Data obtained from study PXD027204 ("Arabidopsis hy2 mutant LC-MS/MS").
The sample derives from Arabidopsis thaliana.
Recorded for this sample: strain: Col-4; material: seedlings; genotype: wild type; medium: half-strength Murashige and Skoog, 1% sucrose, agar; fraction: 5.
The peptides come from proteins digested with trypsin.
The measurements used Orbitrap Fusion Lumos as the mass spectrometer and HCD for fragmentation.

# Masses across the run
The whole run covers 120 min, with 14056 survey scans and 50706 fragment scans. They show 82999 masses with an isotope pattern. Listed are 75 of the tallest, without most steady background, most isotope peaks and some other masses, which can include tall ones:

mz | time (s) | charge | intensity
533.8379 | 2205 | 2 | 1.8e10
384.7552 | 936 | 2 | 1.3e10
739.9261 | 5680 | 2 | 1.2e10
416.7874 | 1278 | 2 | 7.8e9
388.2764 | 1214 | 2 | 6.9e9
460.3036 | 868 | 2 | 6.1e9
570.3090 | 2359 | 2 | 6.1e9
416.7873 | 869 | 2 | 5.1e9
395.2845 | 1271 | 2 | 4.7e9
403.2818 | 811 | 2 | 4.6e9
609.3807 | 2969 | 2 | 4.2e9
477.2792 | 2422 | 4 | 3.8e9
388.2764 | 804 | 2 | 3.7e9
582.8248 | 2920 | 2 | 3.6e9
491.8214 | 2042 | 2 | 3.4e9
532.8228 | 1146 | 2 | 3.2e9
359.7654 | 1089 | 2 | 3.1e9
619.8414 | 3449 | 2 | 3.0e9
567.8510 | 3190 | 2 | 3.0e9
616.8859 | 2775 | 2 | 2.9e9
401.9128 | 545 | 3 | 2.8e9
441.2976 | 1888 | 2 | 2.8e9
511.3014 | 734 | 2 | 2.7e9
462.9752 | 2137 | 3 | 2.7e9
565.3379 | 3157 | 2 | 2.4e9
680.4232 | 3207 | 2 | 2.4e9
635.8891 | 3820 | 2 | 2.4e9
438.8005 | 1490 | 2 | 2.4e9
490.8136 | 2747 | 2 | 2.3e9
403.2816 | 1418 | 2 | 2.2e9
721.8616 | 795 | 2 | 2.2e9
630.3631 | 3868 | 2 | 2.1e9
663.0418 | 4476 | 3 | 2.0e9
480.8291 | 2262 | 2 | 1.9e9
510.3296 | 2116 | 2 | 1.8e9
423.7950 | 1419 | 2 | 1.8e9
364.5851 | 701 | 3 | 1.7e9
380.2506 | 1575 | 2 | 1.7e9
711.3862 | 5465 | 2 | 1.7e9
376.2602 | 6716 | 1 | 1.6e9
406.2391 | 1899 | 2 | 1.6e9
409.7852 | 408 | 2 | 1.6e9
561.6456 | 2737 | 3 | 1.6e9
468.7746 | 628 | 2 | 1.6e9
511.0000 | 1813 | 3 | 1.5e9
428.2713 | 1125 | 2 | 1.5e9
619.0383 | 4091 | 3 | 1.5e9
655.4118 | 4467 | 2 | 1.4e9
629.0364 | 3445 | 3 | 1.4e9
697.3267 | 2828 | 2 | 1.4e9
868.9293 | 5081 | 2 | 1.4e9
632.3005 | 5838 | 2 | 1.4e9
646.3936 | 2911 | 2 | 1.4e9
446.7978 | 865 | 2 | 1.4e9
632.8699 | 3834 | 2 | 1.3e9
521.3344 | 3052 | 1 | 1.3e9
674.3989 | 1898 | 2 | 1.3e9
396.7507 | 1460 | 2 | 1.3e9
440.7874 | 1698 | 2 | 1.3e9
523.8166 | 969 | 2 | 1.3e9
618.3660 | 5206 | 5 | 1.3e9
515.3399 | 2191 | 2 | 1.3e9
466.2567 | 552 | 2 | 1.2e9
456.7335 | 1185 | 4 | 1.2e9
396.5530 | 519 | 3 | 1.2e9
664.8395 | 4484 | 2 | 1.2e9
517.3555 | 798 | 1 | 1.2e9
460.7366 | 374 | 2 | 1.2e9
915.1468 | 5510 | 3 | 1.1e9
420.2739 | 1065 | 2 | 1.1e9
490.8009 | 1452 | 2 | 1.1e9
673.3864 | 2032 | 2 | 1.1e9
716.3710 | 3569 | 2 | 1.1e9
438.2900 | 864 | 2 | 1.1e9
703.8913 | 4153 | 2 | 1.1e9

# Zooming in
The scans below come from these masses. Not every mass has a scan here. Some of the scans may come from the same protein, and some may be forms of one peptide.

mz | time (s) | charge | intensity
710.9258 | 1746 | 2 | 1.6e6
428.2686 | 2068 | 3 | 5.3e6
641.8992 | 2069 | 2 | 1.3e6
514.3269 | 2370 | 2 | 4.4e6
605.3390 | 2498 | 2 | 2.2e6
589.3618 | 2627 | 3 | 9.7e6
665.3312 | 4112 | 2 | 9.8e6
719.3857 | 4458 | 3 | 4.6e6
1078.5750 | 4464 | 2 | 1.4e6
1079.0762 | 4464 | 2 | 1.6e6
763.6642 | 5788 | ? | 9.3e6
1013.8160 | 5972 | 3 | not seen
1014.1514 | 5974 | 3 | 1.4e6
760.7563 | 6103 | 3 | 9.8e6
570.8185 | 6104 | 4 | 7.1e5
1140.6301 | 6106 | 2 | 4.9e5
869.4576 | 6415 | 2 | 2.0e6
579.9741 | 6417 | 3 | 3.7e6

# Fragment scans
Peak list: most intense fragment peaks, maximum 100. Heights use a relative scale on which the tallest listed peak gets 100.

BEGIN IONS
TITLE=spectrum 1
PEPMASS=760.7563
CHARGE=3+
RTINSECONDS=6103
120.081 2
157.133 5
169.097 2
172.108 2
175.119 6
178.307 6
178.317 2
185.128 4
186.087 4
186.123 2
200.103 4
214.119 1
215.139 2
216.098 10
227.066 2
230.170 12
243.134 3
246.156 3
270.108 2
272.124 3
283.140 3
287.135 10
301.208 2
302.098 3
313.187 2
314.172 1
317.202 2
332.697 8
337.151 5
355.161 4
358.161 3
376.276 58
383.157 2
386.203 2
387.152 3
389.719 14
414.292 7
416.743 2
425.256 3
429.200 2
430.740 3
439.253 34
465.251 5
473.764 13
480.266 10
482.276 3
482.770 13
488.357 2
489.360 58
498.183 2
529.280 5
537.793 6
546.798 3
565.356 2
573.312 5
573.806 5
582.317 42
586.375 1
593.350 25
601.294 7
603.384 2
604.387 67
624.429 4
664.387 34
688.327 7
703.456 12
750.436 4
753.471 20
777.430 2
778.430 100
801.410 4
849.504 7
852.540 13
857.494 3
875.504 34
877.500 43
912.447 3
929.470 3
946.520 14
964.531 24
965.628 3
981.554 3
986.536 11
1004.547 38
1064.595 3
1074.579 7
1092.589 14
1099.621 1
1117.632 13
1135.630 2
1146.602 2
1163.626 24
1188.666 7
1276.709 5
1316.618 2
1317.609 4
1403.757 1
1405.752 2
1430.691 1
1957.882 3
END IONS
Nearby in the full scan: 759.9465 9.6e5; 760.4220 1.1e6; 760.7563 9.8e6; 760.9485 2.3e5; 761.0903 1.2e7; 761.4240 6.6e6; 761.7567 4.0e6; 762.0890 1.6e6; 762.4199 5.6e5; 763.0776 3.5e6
Marked peaks: internal LA-CO = 157.133, internal QA-CO = 172.108, internal LA = 185.128, internal AN = 186.087, internal NV-CO = 186.123, internal QA = 200.103, internal NV = 214.119, internal IE-CO = 215.139, internal SQ = 216.098, whole tag = 230.170, internal IE = 243.134, internal DGV = 272.124, internal SQA = 287.135, internal EDG = 302.098, internal QAI = 313.187, internal AIE = 314.172, b1 = 317.202, internal IED = 358.161, y1 = 376.276, internal VSQA = 386.203, internal DGVD = 387.152, internal AIED = 429.200, b2 = 480.266, y2 = 489.360, a3 = 565.356, y3-H2O = 586.375, b3 = 593.350, y3 = 604.387, b4 = 664.387, y4 = 703.456, a5 = 750.436, b5 = 778.430, a6 = 849.504, y6-H2O = 857.494, y6 = 875.504, b6 = 877.500, b7-H2O = 946.520, b7 = 964.531, y7-H2O = 986.536, y7 = 1004.547, a8 = 1064.595, b8-H2O = 1074.579, b8 = 1092.589, y8-H2O = 1099.621, y8 = 1117.632, a9 = 1135.630, b9-NH3 = 1146.602, b9 = 1163.626, y9 = 1188.666, b10 = 1276.709, y11 = 1403.757, b11 = 1405.752
Proposed sequence: [TMT6plex]-SYLANVSQAIEDGVDIK[TMT6plex]
Confidence in the match: high

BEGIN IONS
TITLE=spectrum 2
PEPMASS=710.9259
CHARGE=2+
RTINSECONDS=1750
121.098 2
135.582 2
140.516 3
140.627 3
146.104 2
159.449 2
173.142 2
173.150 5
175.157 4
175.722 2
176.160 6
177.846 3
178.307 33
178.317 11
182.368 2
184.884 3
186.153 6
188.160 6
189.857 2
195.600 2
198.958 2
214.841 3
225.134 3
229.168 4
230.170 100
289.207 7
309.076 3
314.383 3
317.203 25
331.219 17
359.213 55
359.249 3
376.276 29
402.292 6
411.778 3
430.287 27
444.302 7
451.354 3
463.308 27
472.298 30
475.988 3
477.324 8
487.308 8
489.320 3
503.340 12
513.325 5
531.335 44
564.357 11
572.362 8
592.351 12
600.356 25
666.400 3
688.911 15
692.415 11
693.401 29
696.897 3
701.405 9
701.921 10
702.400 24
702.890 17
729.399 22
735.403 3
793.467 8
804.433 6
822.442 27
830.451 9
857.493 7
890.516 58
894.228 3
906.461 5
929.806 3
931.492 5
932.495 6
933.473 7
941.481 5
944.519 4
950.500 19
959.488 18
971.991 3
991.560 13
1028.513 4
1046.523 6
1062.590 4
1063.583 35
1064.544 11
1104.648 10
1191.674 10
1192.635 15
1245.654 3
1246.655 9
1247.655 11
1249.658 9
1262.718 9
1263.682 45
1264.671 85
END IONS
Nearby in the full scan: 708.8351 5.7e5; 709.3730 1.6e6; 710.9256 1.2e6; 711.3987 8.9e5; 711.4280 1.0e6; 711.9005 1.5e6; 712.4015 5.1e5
Marked peaks: whole tag = 230.170, a1 = 289.207, b1 = 317.203, y1-NH3 = 359.249, y1 = 376.276, a2 = 402.292, b2 = 430.287, y2 = 477.324, a3 = 503.340, b3-H2O = 513.325, b3 = 531.335, y3 = 564.357, y4 = 692.415, precursor-H2O++ = 701.921, y5 = 793.467, b6 = 857.493, y6 = 890.516, b7 = 944.519, y7 = 991.560, y8 = 1104.648
Proposed sequence: [TMT6plex]-SLTPTQSTK[TMT6plex]
Confidence in the match: high
Another precursor seems to contribute: [TMT6plex]-ELQETESK[TMT6plex] [z=2] - y2 = 463.308, b2 = 472.298, y3 = 592.351, b3 = 600.356, y4 = 693.401, b4 = 729.399, y5 = 822.442, b5 = 830.451, y6 = 950.500, b6 = 959.488, b7 = 1046.523, y7 = 1063.583

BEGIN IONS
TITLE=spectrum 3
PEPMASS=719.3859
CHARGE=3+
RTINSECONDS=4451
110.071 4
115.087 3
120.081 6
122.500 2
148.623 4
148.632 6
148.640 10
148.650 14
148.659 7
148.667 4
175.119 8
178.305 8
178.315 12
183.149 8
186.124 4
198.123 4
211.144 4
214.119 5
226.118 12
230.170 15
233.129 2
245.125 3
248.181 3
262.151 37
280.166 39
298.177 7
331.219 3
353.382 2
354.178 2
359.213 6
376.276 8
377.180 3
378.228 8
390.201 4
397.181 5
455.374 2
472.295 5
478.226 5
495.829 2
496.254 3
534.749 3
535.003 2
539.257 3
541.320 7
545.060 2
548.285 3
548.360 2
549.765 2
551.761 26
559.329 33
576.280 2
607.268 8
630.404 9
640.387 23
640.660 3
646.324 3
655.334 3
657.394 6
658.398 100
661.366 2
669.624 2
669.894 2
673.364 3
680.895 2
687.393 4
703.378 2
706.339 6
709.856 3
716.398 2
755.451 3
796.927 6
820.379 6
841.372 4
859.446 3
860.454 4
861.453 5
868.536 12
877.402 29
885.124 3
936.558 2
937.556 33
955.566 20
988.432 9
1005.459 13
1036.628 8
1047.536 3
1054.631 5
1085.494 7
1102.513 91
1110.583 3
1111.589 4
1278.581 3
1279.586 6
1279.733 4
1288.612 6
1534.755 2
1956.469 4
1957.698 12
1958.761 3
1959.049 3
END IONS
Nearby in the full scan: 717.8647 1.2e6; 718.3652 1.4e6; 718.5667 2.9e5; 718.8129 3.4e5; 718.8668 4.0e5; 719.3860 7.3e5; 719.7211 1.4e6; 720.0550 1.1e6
Marked peaks: y1 = 175.119, internal PI-CO = 183.149, internal NV-CO = 186.124, internal PQ-CO = 198.123, internal PI = 211.144, internal NV = 214.119, internal PQ = 226.118, whole tag = 230.170, y2-NH3 = 245.125, y2 = 262.151, internal PIS-H2O = 280.166, internal PIS = 298.177, a1 = 331.219, b1 = 359.213, y3 = 377.180, internal PQGN = 397.181, b2 = 472.295, y4 = 478.226, internal PQGNV = 496.254, b3-H2O = 541.320, y10++ = 551.761, b3 = 559.329, y5 = 607.268, a4 = 630.404, b4-H2O = 640.387, b4 = 658.398, y6 = 706.339, b5 = 755.451, y7 = 820.379, b6 = 868.536, y8 = 877.402, b7-H2O = 937.556, b7 = 955.566, y9-NH3 = 988.432, y9 = 1005.459, b8-H2O = 1036.628, b8 = 1054.631, y10-NH3 = 1085.494, y10 = 1102.513, y12 = 1288.612
Proposed sequence: [TMT6plex]-ELSVPISVPQGNVETDSR
Confidence in the match: high

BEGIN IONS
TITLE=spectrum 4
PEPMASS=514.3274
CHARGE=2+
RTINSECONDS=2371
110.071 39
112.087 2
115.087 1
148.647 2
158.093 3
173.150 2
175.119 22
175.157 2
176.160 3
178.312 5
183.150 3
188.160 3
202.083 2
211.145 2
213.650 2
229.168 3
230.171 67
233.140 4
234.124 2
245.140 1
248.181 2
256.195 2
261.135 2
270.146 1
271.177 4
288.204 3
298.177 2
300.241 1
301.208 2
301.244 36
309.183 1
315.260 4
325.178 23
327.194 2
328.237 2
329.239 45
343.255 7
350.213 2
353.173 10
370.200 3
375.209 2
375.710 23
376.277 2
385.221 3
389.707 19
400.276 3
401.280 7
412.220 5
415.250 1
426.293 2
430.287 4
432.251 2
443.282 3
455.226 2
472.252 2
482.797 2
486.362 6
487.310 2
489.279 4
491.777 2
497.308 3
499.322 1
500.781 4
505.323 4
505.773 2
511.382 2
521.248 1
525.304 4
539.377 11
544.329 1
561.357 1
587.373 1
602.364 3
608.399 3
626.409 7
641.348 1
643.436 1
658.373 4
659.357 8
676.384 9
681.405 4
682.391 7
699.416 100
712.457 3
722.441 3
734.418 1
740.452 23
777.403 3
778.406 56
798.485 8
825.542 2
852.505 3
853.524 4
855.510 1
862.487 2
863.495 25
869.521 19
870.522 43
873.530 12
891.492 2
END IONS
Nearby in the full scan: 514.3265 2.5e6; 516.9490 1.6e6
Marked peaks: immonium R-NH3 = 112.087, y1-NH3 = 158.093, y1 = 175.119, whole tag = 230.171, y4++ = 245.140, y2-NH3 = 271.177, y2 = 288.204, internal PIS = 298.177, a1 = 301.244, b1 = 329.239, y6++ = 350.213, y3-NH3 = 385.221, internal PISN = 412.220, b2 = 426.293, y4-NH3 = 472.252, y4 = 489.279, precursor-H2O++ = 505.323, a3 = 511.382, internal PISNI = 525.304, b3 = 539.377, y5 = 602.364, b4-H2O = 608.399, b4 = 626.409, y6-H2O = 681.405, y6-NH3 = 682.391, y6 = 699.416, a5 = 712.457, b5-H2O = 722.441, b5 = 740.452
Proposed sequence: [TMT6plex]-VPISNIR
Confidence in the match: high

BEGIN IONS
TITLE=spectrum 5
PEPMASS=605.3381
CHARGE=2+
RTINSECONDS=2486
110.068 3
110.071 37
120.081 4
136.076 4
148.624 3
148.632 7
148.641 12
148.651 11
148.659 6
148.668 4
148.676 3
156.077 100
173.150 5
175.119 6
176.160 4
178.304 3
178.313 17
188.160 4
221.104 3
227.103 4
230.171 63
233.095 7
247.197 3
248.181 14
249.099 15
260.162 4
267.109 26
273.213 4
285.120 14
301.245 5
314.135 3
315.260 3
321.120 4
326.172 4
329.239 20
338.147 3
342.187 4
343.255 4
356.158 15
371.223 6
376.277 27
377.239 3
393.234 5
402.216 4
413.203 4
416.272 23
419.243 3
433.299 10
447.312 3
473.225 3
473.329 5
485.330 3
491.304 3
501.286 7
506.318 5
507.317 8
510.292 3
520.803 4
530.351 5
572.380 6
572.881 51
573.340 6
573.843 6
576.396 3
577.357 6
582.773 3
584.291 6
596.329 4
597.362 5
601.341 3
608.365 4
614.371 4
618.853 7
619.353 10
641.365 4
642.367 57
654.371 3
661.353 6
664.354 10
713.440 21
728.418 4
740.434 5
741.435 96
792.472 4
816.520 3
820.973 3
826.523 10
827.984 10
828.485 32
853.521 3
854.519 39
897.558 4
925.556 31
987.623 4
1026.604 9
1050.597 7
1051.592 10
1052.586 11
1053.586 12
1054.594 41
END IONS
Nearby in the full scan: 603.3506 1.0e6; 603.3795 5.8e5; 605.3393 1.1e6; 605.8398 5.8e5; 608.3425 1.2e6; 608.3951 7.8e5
Marked peaks: no assignments
Proposed sequence: no peptide assigned

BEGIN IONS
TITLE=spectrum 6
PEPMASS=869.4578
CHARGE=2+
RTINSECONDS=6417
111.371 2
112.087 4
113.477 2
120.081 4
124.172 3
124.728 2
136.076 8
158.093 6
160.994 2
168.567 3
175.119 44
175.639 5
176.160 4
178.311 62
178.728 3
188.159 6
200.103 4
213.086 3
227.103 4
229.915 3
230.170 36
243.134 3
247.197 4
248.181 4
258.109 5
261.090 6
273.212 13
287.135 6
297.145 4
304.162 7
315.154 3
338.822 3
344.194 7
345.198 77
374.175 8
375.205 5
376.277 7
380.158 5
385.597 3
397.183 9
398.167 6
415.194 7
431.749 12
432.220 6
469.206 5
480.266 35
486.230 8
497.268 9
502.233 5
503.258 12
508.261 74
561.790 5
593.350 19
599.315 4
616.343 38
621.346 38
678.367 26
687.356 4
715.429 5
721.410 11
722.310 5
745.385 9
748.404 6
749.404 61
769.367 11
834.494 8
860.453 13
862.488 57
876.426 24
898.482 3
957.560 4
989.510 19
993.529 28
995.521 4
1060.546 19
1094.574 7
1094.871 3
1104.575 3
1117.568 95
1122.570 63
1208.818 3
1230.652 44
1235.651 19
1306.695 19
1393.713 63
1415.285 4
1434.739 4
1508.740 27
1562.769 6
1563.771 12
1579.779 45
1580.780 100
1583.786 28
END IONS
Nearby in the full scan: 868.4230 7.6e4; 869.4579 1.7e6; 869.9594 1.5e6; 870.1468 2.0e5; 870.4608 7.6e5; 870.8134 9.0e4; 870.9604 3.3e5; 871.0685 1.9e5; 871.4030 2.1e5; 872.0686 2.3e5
Marked peaks: immonium R-NH3 = 112.087, immonium Y = 136.076, y1-NH3 = 158.093, y1 = 175.119, internal AQ = 200.103, whole tag = 230.170, internal EL = 243.134, internal QE = 258.109, internal ME = 261.090, y2-NH3 = 287.135, y2 = 304.162, b1 = 345.198, internal LME = 374.175, y3-NH3 = 415.194, y3 = 432.220, a2 = 480.266, y4-NH3 = 486.230, y4 = 503.258, b2 = 508.261, a3 = 593.350, y5-NH3 = 599.315, y5 = 616.343, b3 = 621.346, b4 = 678.367, a5 = 721.410, y6 = 745.385, b5 = 749.404, a6 = 834.494, precursor-H2O++ = 860.453, b6 = 862.488, y7 = 876.426, y8 = 989.510, b7 = 993.529, y9 = 1060.546, a8 = 1094.574, y10 = 1117.568, b8 = 1122.570, y11 = 1230.652, b9 = 1235.651, b10 = 1306.695, y12 = 1393.713, b11 = 1434.739
Proposed sequence: [TMT6plex]-DYIGALMELAQER
Confidence in the match: high

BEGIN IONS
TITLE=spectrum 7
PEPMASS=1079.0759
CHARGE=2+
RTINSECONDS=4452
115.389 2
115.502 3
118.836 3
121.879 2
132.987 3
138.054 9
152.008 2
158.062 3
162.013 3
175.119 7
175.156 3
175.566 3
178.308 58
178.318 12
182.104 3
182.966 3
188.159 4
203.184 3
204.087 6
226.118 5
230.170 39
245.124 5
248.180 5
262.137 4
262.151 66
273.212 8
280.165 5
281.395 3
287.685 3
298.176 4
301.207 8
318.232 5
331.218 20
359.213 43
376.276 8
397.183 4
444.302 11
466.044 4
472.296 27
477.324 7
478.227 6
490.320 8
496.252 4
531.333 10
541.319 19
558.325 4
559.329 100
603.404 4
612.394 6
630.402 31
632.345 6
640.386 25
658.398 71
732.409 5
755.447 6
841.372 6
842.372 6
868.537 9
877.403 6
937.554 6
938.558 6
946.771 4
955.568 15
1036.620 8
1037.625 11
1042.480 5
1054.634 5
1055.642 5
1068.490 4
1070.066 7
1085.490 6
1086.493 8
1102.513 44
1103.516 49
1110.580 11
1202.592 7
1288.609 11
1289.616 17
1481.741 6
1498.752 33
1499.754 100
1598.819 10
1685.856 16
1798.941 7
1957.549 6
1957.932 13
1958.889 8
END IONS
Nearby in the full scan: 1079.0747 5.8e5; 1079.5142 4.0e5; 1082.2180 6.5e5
Marked peaks: y1 = 175.119, internal PQ = 226.118, whole tag = 230.170, y2-NH3 = 245.124, y2 = 262.151, internal PIS-H2O = 280.165, internal PIS = 298.176, a1 = 331.218, b1 = 359.213, internal PQGN = 397.183, a2 = 444.302, b2 = 472.296, y4 = 478.227, internal PQGNV = 496.252, a3 = 531.333, b3-H2O = 541.319, b3 = 559.329, a4 = 630.402, b4-H2O = 640.386, b4 = 658.398, b5 = 755.447, b6 = 868.537, y8 = 877.403, b7-H2O = 937.554, b7-H2O isotope = 938.558, b7 = 955.568, b8-H2O = 1036.620, b8-H2O isotope = 1037.625, b8 = 1054.634, b8 isotope = 1055.642, precursor-NH3++ = 1070.066, y10-NH3 = 1085.490, y10-NH3 isotope = 1086.493, y10 = 1102.513, y10 isotope = 1103.516, y12 = 1288.609, y12 isotope = 1289.616, y14-NH3 = 1481.741, y14 = 1498.752, y14 isotope = 1499.754
Proposed sequence: [TMT6plex]-ELSVPISVPQGNVETDSR isolated at M+1
Confidence in the match: high

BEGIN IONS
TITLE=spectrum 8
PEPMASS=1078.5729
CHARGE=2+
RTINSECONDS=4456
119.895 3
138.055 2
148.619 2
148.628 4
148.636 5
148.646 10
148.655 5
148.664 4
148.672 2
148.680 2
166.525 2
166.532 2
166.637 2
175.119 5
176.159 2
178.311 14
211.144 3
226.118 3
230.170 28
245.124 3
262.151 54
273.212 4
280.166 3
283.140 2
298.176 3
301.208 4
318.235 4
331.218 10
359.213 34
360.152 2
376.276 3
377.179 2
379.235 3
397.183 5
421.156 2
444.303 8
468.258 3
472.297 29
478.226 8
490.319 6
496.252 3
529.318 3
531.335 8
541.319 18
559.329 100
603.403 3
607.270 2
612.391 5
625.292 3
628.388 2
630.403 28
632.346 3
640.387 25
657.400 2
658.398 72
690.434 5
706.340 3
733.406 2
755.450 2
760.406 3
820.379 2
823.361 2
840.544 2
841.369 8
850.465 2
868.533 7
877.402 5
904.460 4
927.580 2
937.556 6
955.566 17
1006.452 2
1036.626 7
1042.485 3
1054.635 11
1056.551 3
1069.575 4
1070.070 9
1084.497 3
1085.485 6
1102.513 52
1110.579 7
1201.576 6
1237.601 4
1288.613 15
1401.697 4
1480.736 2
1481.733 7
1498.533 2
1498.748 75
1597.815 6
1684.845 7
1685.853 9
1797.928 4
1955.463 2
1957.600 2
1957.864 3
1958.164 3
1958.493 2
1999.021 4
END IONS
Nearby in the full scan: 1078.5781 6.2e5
The same neutral mass as scan 3, at another charge and at about the same time. The peaks in common include scan 3's y3, y4, y5, y6, y7, y8, y10 and y12.
Marked peaks: y1 = 175.119, internal PI = 211.144, internal PQ = 226.118, whole tag = 230.170, y2-NH3 = 245.124, y2 = 262.151, internal PIS-H2O = 280.166, internal PQG = 283.140, internal PIS = 298.176, a1 = 331.218, b1 = 359.213, y3-NH3 = 360.152, y3 = 377.179, internal PQGN = 397.183, a2 = 444.303, b2 = 472.297, y4 = 478.226, internal PQGNV = 496.252, a3 = 531.335, b3-H2O = 541.319, b3 = 559.329, y5 = 607.270, internal PQGNVE = 625.292, a4 = 630.403, b4-H2O = 640.387, b4 = 658.398, y6 = 706.340, b5 = 755.450, y7 = 820.379, a6 = 840.544, b6 = 868.533, y8 = 877.402, b7-H2O = 937.556, b7 = 955.566, b8-H2O = 1036.626, b8 = 1054.635, precursor-H2O++ = 1069.575, precursor-NH3++ = 1070.070, y10-H2O = 1084.497, y10-NH3 = 1085.485, y10 = 1102.513, y11 = 1201.576, y12 = 1288.613, y13 = 1401.697, y14-H2O = 1480.736, y14-NH3 = 1481.733, y14 = 1498.748, y15 = 1597.815, y16 = 1684.845, y16 isotope = 1685.853, y17 = 1797.928
Proposed sequence: [TMT6plex]-ELSVPISVPQGNVETDSR
Confidence in the match: high

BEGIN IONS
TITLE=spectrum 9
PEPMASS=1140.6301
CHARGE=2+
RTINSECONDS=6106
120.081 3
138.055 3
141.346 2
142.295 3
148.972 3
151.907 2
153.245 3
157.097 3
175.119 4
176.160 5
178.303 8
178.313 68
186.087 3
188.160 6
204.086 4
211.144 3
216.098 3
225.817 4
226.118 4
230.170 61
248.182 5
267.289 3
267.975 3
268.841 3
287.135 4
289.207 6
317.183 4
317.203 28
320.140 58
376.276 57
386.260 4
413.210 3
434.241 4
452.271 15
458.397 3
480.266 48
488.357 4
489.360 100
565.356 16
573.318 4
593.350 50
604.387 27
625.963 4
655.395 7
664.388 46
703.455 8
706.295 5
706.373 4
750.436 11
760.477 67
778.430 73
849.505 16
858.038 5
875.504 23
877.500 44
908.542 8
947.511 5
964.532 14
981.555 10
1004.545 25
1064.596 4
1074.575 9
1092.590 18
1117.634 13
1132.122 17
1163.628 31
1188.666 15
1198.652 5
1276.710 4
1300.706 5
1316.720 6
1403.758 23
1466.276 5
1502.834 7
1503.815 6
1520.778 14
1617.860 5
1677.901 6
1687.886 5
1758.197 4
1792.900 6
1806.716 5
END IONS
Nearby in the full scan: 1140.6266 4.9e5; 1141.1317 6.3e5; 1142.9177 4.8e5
Same neutral mass as scan 1, in a different charge state and at about the same time. Recurring here: that scan's y2, y3, y4, y6, y7, y8, y9 and y11.
Marked peaks: internal GV = 157.097, internal AN = 186.087, internal SQ = 216.098, whole tag = 230.170, internal SQA = 287.135, a1 = 289.207, b1 = 317.203, y1 = 376.276, a2 = 452.271, b2 = 480.266, y2 = 489.360, a3 = 565.356, b3 = 593.350, y3 = 604.387, b4 = 664.388, y4 = 703.455, a5 = 750.436, y5 = 760.477, b5 = 778.430, a6 = 849.505, y6 = 875.504, b6 = 877.500, b7-NH3 = 947.511, b7 = 964.532, y7 = 1004.545, a8 = 1064.596, b8-H2O = 1074.575, b8 = 1092.590, y8 = 1117.634, precursor-NH3++ = 1132.122, b9 = 1163.628, y9 = 1188.666, b10 = 1276.710, y10 = 1316.720, y11 = 1403.758, y12 = 1502.834, b12 = 1520.778
Proposed sequence: [TMT6plex]-SYLANVSQAIEDGVDIK[TMT6plex]
Confidence in the match: high

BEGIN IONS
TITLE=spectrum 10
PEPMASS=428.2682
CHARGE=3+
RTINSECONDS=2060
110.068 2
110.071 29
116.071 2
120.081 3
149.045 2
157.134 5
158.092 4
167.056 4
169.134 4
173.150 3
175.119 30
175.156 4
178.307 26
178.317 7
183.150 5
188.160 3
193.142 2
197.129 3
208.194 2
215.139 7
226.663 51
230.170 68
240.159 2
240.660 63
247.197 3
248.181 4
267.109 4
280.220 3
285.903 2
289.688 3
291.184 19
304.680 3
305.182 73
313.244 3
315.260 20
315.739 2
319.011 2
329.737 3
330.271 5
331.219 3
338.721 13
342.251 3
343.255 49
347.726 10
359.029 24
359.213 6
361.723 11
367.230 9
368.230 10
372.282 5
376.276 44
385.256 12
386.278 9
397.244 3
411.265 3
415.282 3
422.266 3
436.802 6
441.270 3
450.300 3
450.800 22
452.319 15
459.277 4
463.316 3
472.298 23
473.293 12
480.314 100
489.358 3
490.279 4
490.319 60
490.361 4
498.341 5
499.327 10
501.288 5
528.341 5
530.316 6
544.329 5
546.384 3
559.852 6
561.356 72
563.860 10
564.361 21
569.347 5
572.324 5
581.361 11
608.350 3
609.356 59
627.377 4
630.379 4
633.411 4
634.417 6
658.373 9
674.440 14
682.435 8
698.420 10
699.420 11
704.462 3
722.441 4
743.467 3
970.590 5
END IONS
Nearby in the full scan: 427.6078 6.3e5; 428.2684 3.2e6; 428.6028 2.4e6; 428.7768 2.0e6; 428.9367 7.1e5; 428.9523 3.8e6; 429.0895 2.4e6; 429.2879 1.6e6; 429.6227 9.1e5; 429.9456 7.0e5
Marked peaks: immonium H = 110.071, whole tag = 230.170, b2++ = 240.660, internal HE = 267.109, b3++ = 305.182, a1 = 315.260, b1 = 343.255, b4++ = 361.723, y1 = 376.276, b5++ = 397.244, precursor-H2O+++ = 422.266, a2 = 452.319, y2-NH3 = 473.293, b2 = 480.314, y2 = 490.319, y3-NH3 = 544.329, y3 = 561.356, a3 = 581.361, b3 = 609.356, y4 = 674.440, b4 = 722.441
Proposed sequence: [TMT6plex]-LHELANK[TMT6plex]
Confidence in the match: high

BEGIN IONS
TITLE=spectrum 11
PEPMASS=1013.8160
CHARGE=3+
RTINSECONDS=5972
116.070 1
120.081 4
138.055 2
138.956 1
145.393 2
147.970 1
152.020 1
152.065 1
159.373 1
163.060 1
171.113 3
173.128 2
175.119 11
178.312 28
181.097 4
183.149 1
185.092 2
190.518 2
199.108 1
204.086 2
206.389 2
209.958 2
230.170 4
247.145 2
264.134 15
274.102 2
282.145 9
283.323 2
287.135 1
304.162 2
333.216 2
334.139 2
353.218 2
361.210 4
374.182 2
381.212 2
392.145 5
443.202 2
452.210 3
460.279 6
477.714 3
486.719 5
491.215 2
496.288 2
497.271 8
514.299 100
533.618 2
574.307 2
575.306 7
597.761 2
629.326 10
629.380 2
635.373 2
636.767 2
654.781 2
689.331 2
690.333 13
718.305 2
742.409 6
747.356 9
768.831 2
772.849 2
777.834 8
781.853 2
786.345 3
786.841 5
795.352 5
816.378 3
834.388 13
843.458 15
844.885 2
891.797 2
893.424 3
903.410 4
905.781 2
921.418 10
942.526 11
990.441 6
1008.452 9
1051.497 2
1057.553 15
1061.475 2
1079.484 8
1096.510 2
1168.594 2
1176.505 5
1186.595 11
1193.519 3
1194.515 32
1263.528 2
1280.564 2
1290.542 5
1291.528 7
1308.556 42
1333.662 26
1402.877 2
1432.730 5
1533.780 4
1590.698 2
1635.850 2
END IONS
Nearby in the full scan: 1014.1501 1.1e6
Marked peaks: immonium F = 120.081, internal PT-CO = 171.113, y1 = 175.119, internal PT-H2O = 181.097, internal PT = 199.108, whole tag = 230.170, internal VF = 247.145, internal SAD = 274.102, y2-NH3 = 287.135, y2 = 304.162, a1 = 333.216, b1 = 361.210, internal FED = 392.145, b2 = 460.279, internal VFED = 491.215, y4-H2O = 496.288, y4-NH3 = 497.271, y4 = 514.299, b3 = 575.306, y5 = 629.326, b4 = 690.333, y6 = 742.409, b5 = 747.356, b6-H2O = 816.378, b6 = 834.388, y7 = 843.458, a7 = 893.424, b7-H2O = 903.410, b7 = 921.418, y8 = 942.526, b8-H2O = 990.441, b8 = 1008.452, y19-NH3++ = 1051.497, y9 = 1057.553, b9-H2O = 1061.475, b9 = 1079.484, y10-H2O = 1168.594, b10-H2O = 1176.505, y10 = 1186.595, b10 = 1194.515, a11 = 1280.564, b11-H2O = 1290.542, b11-NH3 = 1291.528, b11 = 1308.556, y11 = 1333.662, y12 = 1432.730, y13 = 1533.780
Proposed sequence: [TMT6plex]-MVDDGSSSADNPTTVFEDVTLDPIER
Confidence in the match: high

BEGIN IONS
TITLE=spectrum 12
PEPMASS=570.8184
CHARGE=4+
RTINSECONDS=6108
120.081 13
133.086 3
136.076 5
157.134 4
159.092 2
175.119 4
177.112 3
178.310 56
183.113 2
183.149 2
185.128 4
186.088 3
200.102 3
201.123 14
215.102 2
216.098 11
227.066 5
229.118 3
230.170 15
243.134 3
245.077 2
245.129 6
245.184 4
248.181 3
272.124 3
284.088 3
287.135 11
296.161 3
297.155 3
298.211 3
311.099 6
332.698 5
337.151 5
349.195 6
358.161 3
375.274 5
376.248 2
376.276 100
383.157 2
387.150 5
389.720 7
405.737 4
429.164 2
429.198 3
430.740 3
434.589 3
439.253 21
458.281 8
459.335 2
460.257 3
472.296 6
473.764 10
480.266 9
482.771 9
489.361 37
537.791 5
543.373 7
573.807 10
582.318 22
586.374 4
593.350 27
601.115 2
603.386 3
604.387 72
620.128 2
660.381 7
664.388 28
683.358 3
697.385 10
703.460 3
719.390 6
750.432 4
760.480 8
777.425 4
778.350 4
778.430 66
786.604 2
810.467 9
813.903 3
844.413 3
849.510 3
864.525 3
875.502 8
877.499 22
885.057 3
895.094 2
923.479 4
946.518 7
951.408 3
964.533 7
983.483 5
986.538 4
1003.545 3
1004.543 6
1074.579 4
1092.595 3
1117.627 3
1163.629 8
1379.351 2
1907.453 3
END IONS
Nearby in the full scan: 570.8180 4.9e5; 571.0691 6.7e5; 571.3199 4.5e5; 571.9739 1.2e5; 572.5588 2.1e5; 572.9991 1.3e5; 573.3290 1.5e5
Same neutral mass as scan 9, at another charge and at about the same time. The peaks in common include that scan's y1, y2, y3, y4, y5, y6, y7 and y8.
Marked peaks: immonium Y = 136.076, internal LA-CO = 157.134, internal LA = 185.128, internal AN = 186.088, internal QA = 200.102, internal DI-CO = 201.123, internal VD = 215.102, internal SQ = 216.098, internal ED-H2O = 227.066, internal DI = 229.118, whole tag = 230.170, internal IE = 243.134, internal ED = 245.077, y2++ = 245.184, internal DGV = 272.124, internal SQA = 287.135, internal IED = 358.161, y1 = 376.276, internal DGVD = 387.150, internal AIED = 429.198, b2 = 480.266, y2 = 489.361, y3-H2O = 586.374, b3 = 593.350, y3 = 604.387, b4 = 664.388, y4 = 703.460, a5 = 750.432, y5 = 760.480, b5 = 778.430, a6 = 849.510, y6 = 875.502, b6 = 877.499, b7-H2O = 946.518, b7 = 964.533, y7-H2O = 986.538, y7 = 1004.543, b8-H2O = 1074.579, b8 = 1092.595, y8 = 1117.627, b9 = 1163.629
Proposed sequence: [TMT6plex]-SYLANVSQAIEDGVDIK[TMT6plex]
Confidence in the match: high

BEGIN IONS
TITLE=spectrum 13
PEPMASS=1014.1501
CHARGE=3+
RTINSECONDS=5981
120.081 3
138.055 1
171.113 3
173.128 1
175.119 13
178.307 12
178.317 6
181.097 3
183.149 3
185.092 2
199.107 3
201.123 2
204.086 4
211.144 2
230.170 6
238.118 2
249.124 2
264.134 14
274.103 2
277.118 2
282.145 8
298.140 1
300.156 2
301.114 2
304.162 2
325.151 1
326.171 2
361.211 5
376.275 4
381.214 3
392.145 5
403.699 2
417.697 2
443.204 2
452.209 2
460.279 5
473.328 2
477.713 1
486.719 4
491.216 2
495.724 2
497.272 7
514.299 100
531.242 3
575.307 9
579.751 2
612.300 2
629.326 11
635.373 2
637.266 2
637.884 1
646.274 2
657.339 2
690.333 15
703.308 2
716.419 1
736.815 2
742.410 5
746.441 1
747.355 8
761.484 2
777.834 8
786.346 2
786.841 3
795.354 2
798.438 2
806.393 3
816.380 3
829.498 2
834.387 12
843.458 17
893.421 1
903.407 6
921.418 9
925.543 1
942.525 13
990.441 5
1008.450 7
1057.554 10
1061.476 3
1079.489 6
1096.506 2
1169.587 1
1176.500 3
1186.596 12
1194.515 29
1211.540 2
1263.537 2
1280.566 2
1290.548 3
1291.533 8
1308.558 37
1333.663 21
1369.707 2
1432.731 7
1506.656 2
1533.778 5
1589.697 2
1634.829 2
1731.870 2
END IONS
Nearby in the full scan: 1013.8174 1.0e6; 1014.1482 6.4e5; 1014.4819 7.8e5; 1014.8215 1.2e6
Marked peaks: immonium F = 120.081, internal PT-CO = 171.113, internal TV-CO = 173.128, y1 = 175.119, internal PT-H2O = 181.097, internal PI-CO = 183.149, internal PT = 199.107, internal TV = 201.123, internal PI = 211.144, whole tag = 230.170, internal FE-CO = 249.124, internal SAD = 274.103, internal FE = 277.118, internal PTT-H2O = 282.145, internal PTT = 300.156, internal ADN = 301.114, y2 = 304.162, internal LDP = 326.171, b1 = 361.211, internal FED = 392.145, b2 = 460.279, internal VFED = 491.216, y4-NH3 = 497.272, y4 = 514.299, b3 = 575.307, y5-NH3 = 612.300, y5 = 629.326, b4 = 690.333, y6 = 742.410, b5 = 747.355, a6 = 806.393, b6-H2O = 816.380, b6 = 834.387, y7 = 843.458, a7 = 893.421, b7-H2O = 903.407, b7 = 921.418, y8 = 942.525, b8-H2O = 990.441, b8 = 1008.450, y9 = 1057.554, b9-H2O = 1061.476, b9 = 1079.489, b10-H2O = 1176.500, y10 = 1186.596, b10 = 1194.515, a11 = 1280.566, b11-H2O = 1290.548, b11-NH3 = 1291.533, b11 = 1308.558, y11 = 1333.663, y12 = 1432.731, b13 = 1506.656, y13 = 1533.778, b14-H2O = 1589.697, y14 = 1634.829, y15 = 1731.870
Proposed sequence: [TMT6plex]-MVDDGSSSADNPTTVFEDVTLDPIER isolated at M+1
Confidence in the match: high

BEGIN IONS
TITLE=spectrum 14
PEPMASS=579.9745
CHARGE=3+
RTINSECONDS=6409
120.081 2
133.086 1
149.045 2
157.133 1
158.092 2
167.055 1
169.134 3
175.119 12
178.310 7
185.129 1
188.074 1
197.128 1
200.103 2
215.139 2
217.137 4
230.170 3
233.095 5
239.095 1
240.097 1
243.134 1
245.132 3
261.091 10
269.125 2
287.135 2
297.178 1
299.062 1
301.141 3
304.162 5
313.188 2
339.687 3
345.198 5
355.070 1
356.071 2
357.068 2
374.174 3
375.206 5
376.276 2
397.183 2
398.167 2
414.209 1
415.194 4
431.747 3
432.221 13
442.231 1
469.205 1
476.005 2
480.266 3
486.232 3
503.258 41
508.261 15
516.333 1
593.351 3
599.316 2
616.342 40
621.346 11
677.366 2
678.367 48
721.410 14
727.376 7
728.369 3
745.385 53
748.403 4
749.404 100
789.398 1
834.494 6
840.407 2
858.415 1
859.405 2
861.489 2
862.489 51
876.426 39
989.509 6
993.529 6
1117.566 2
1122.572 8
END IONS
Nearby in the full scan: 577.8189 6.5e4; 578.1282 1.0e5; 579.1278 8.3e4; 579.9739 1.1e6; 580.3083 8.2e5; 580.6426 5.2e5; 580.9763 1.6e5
Same neutral mass as scan 6, in a different charge state and at about the same time. Recurring here: that scan's y2, y3, y4, y5, y6, y7, y8 and y10.
Marked peaks: internal AL-CO = 157.133, y1-NH3 = 158.092, y1 = 175.119, internal AL = 185.129, internal AQ = 200.103, internal EL-CO = 215.139, internal LM-CO = 217.137, whole tag = 230.170, internal ME-CO = 233.095, internal EL = 243.134, internal LM = 245.132, internal ME = 261.091, y2-NH3 = 287.135, y2 = 304.162, internal LAQ = 313.188, b1 = 345.198, internal LME = 374.174, y3-H2O = 414.209, y3-NH3 = 415.194, y3 = 432.221, internal ELAQ = 442.231, a2 = 480.266, y4-NH3 = 486.232, y4 = 503.258, b2 = 508.261, a3 = 593.351, y5-NH3 = 599.316, y5 = 616.342, b3 = 621.346, b4 = 678.367, a5 = 721.410, y6-H2O = 727.376, y6 = 745.385, b5 = 749.404, a6 = 834.494, y7-H2O = 858.415, y7-NH3 = 859.405, b6 = 862.489, y7 = 876.426, y8 = 989.509, b7 = 993.529, y10 = 1117.566, b8 = 1122.572
Proposed sequence: [TMT6plex]-DYIGALMELAQER
Confidence in the match: high

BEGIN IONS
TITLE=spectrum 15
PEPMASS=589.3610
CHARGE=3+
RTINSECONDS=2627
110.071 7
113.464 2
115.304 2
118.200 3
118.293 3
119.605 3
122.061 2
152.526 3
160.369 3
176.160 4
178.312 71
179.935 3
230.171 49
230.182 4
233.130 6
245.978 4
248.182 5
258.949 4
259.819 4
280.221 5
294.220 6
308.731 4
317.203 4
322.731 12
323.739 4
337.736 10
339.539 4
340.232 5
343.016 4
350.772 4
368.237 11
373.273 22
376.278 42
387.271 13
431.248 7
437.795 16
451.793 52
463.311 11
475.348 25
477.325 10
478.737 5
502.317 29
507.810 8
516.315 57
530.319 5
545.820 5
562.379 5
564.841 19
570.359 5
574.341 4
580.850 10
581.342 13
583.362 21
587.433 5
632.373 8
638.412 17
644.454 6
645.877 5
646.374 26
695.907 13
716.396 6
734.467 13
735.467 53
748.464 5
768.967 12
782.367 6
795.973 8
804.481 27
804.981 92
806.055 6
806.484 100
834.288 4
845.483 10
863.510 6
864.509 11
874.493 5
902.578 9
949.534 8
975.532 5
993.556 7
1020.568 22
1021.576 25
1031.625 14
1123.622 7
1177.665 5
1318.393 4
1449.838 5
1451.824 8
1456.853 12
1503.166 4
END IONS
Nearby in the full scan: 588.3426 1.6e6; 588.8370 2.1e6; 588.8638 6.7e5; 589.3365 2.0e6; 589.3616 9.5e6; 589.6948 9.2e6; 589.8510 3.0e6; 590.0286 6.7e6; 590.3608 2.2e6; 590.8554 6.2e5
Marked peaks: whole tag = 230.171, b1++ = 294.220, b2++ = 337.736, y4++ = 368.237, y1 = 376.278, b3++ = 387.271, b4++ = 451.793, y2 = 475.348, b5++ = 516.315, b6++ = 564.841, precursor-H2O+++ = 583.362, b1 = 587.433, y3 = 638.412, b7++ = 646.374, b8++ = 695.907, y4 = 735.467, y5 = 864.509, b4 = 902.578, y6 = 993.556, b5 = 1031.625
Proposed sequence: [TMT6plex]-K[TMT6plex]SVEEPYVK[TMT6plex]
Confidence in the match: high
Another precursor seems to contribute: [TMT6plex]-GK[TMT6plex]PYEGSITK[TMT6plex] [z=3] - y2 = 477.325, b2 = 644.454, y5 = 734.467, y6 = 863.510, y8 = 1123.622, b7 = 1177.665

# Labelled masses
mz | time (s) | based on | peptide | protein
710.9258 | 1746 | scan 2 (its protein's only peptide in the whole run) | [TMT6plex]-SLTPTQSTK[TMT6plex] | SCAR2 (rests on one peptide)
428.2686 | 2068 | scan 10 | [TMT6plex]-LHELANK[TMT6plex] | PBE2 (or a close relative)
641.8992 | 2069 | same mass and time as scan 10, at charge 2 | [TMT6plex]-LHELANK[TMT6plex] | PBE2 (or a close relative)
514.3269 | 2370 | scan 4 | [TMT6plex]-VPISNIR | At5g08650
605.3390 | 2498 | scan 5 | not assigned | -
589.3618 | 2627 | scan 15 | [TMT6plex]-K[TMT6plex]SVEEPYVK[TMT6plex] | At5g08650
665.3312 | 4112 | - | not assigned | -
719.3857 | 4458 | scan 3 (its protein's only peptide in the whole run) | [TMT6plex]-ELSVPISVPQGNVETDSR | At5g63260 (rests on one peptide)
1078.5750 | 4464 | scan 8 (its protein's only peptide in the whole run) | [TMT6plex]-ELSVPISVPQGNVETDSR | At5g63260 (rests on one peptide)
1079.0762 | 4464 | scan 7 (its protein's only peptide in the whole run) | [TMT6plex]-ELSVPISVPQGNVETDSR isolated at M+1 | At5g63260 (rests on one peptide)
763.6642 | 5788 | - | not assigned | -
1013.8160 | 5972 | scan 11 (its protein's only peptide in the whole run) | [TMT6plex]-MVDDGSSSADNPTTVFEDVTLDPIER | ARP7 (rests on one peptide)
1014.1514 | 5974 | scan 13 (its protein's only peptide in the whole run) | [TMT6plex]-MVDDGSSSADNPTTVFEDVTLDPIER isolated at M+1 | ARP7 (rests on one peptide)
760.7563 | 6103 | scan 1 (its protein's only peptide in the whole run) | [TMT6plex]-SYLANVSQAIEDGVDIK[TMT6plex] | BGLU42 (rests on one peptide)
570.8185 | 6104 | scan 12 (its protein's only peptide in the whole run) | [TMT6plex]-SYLANVSQAIEDGVDIK[TMT6plex] | BGLU42 (rests on one peptide)
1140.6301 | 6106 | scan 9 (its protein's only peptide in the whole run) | [TMT6plex]-SYLANVSQAIEDGVDIK[TMT6plex] | BGLU42 (rests on one peptide)
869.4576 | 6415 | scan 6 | [TMT6plex]-DYIGALMELAQER | At5g08650
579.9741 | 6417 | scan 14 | [TMT6plex]-DYIGALMELAQER | At5g08650

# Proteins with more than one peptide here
- Scans 4, 6, 14 and 15: 3 peptides of Translation factor GUF1 homolog, chloroplastic (At5g08650, Q9FNM5). These scans cover residues 81-87, 478-486 and 494-506 of its 681 residues.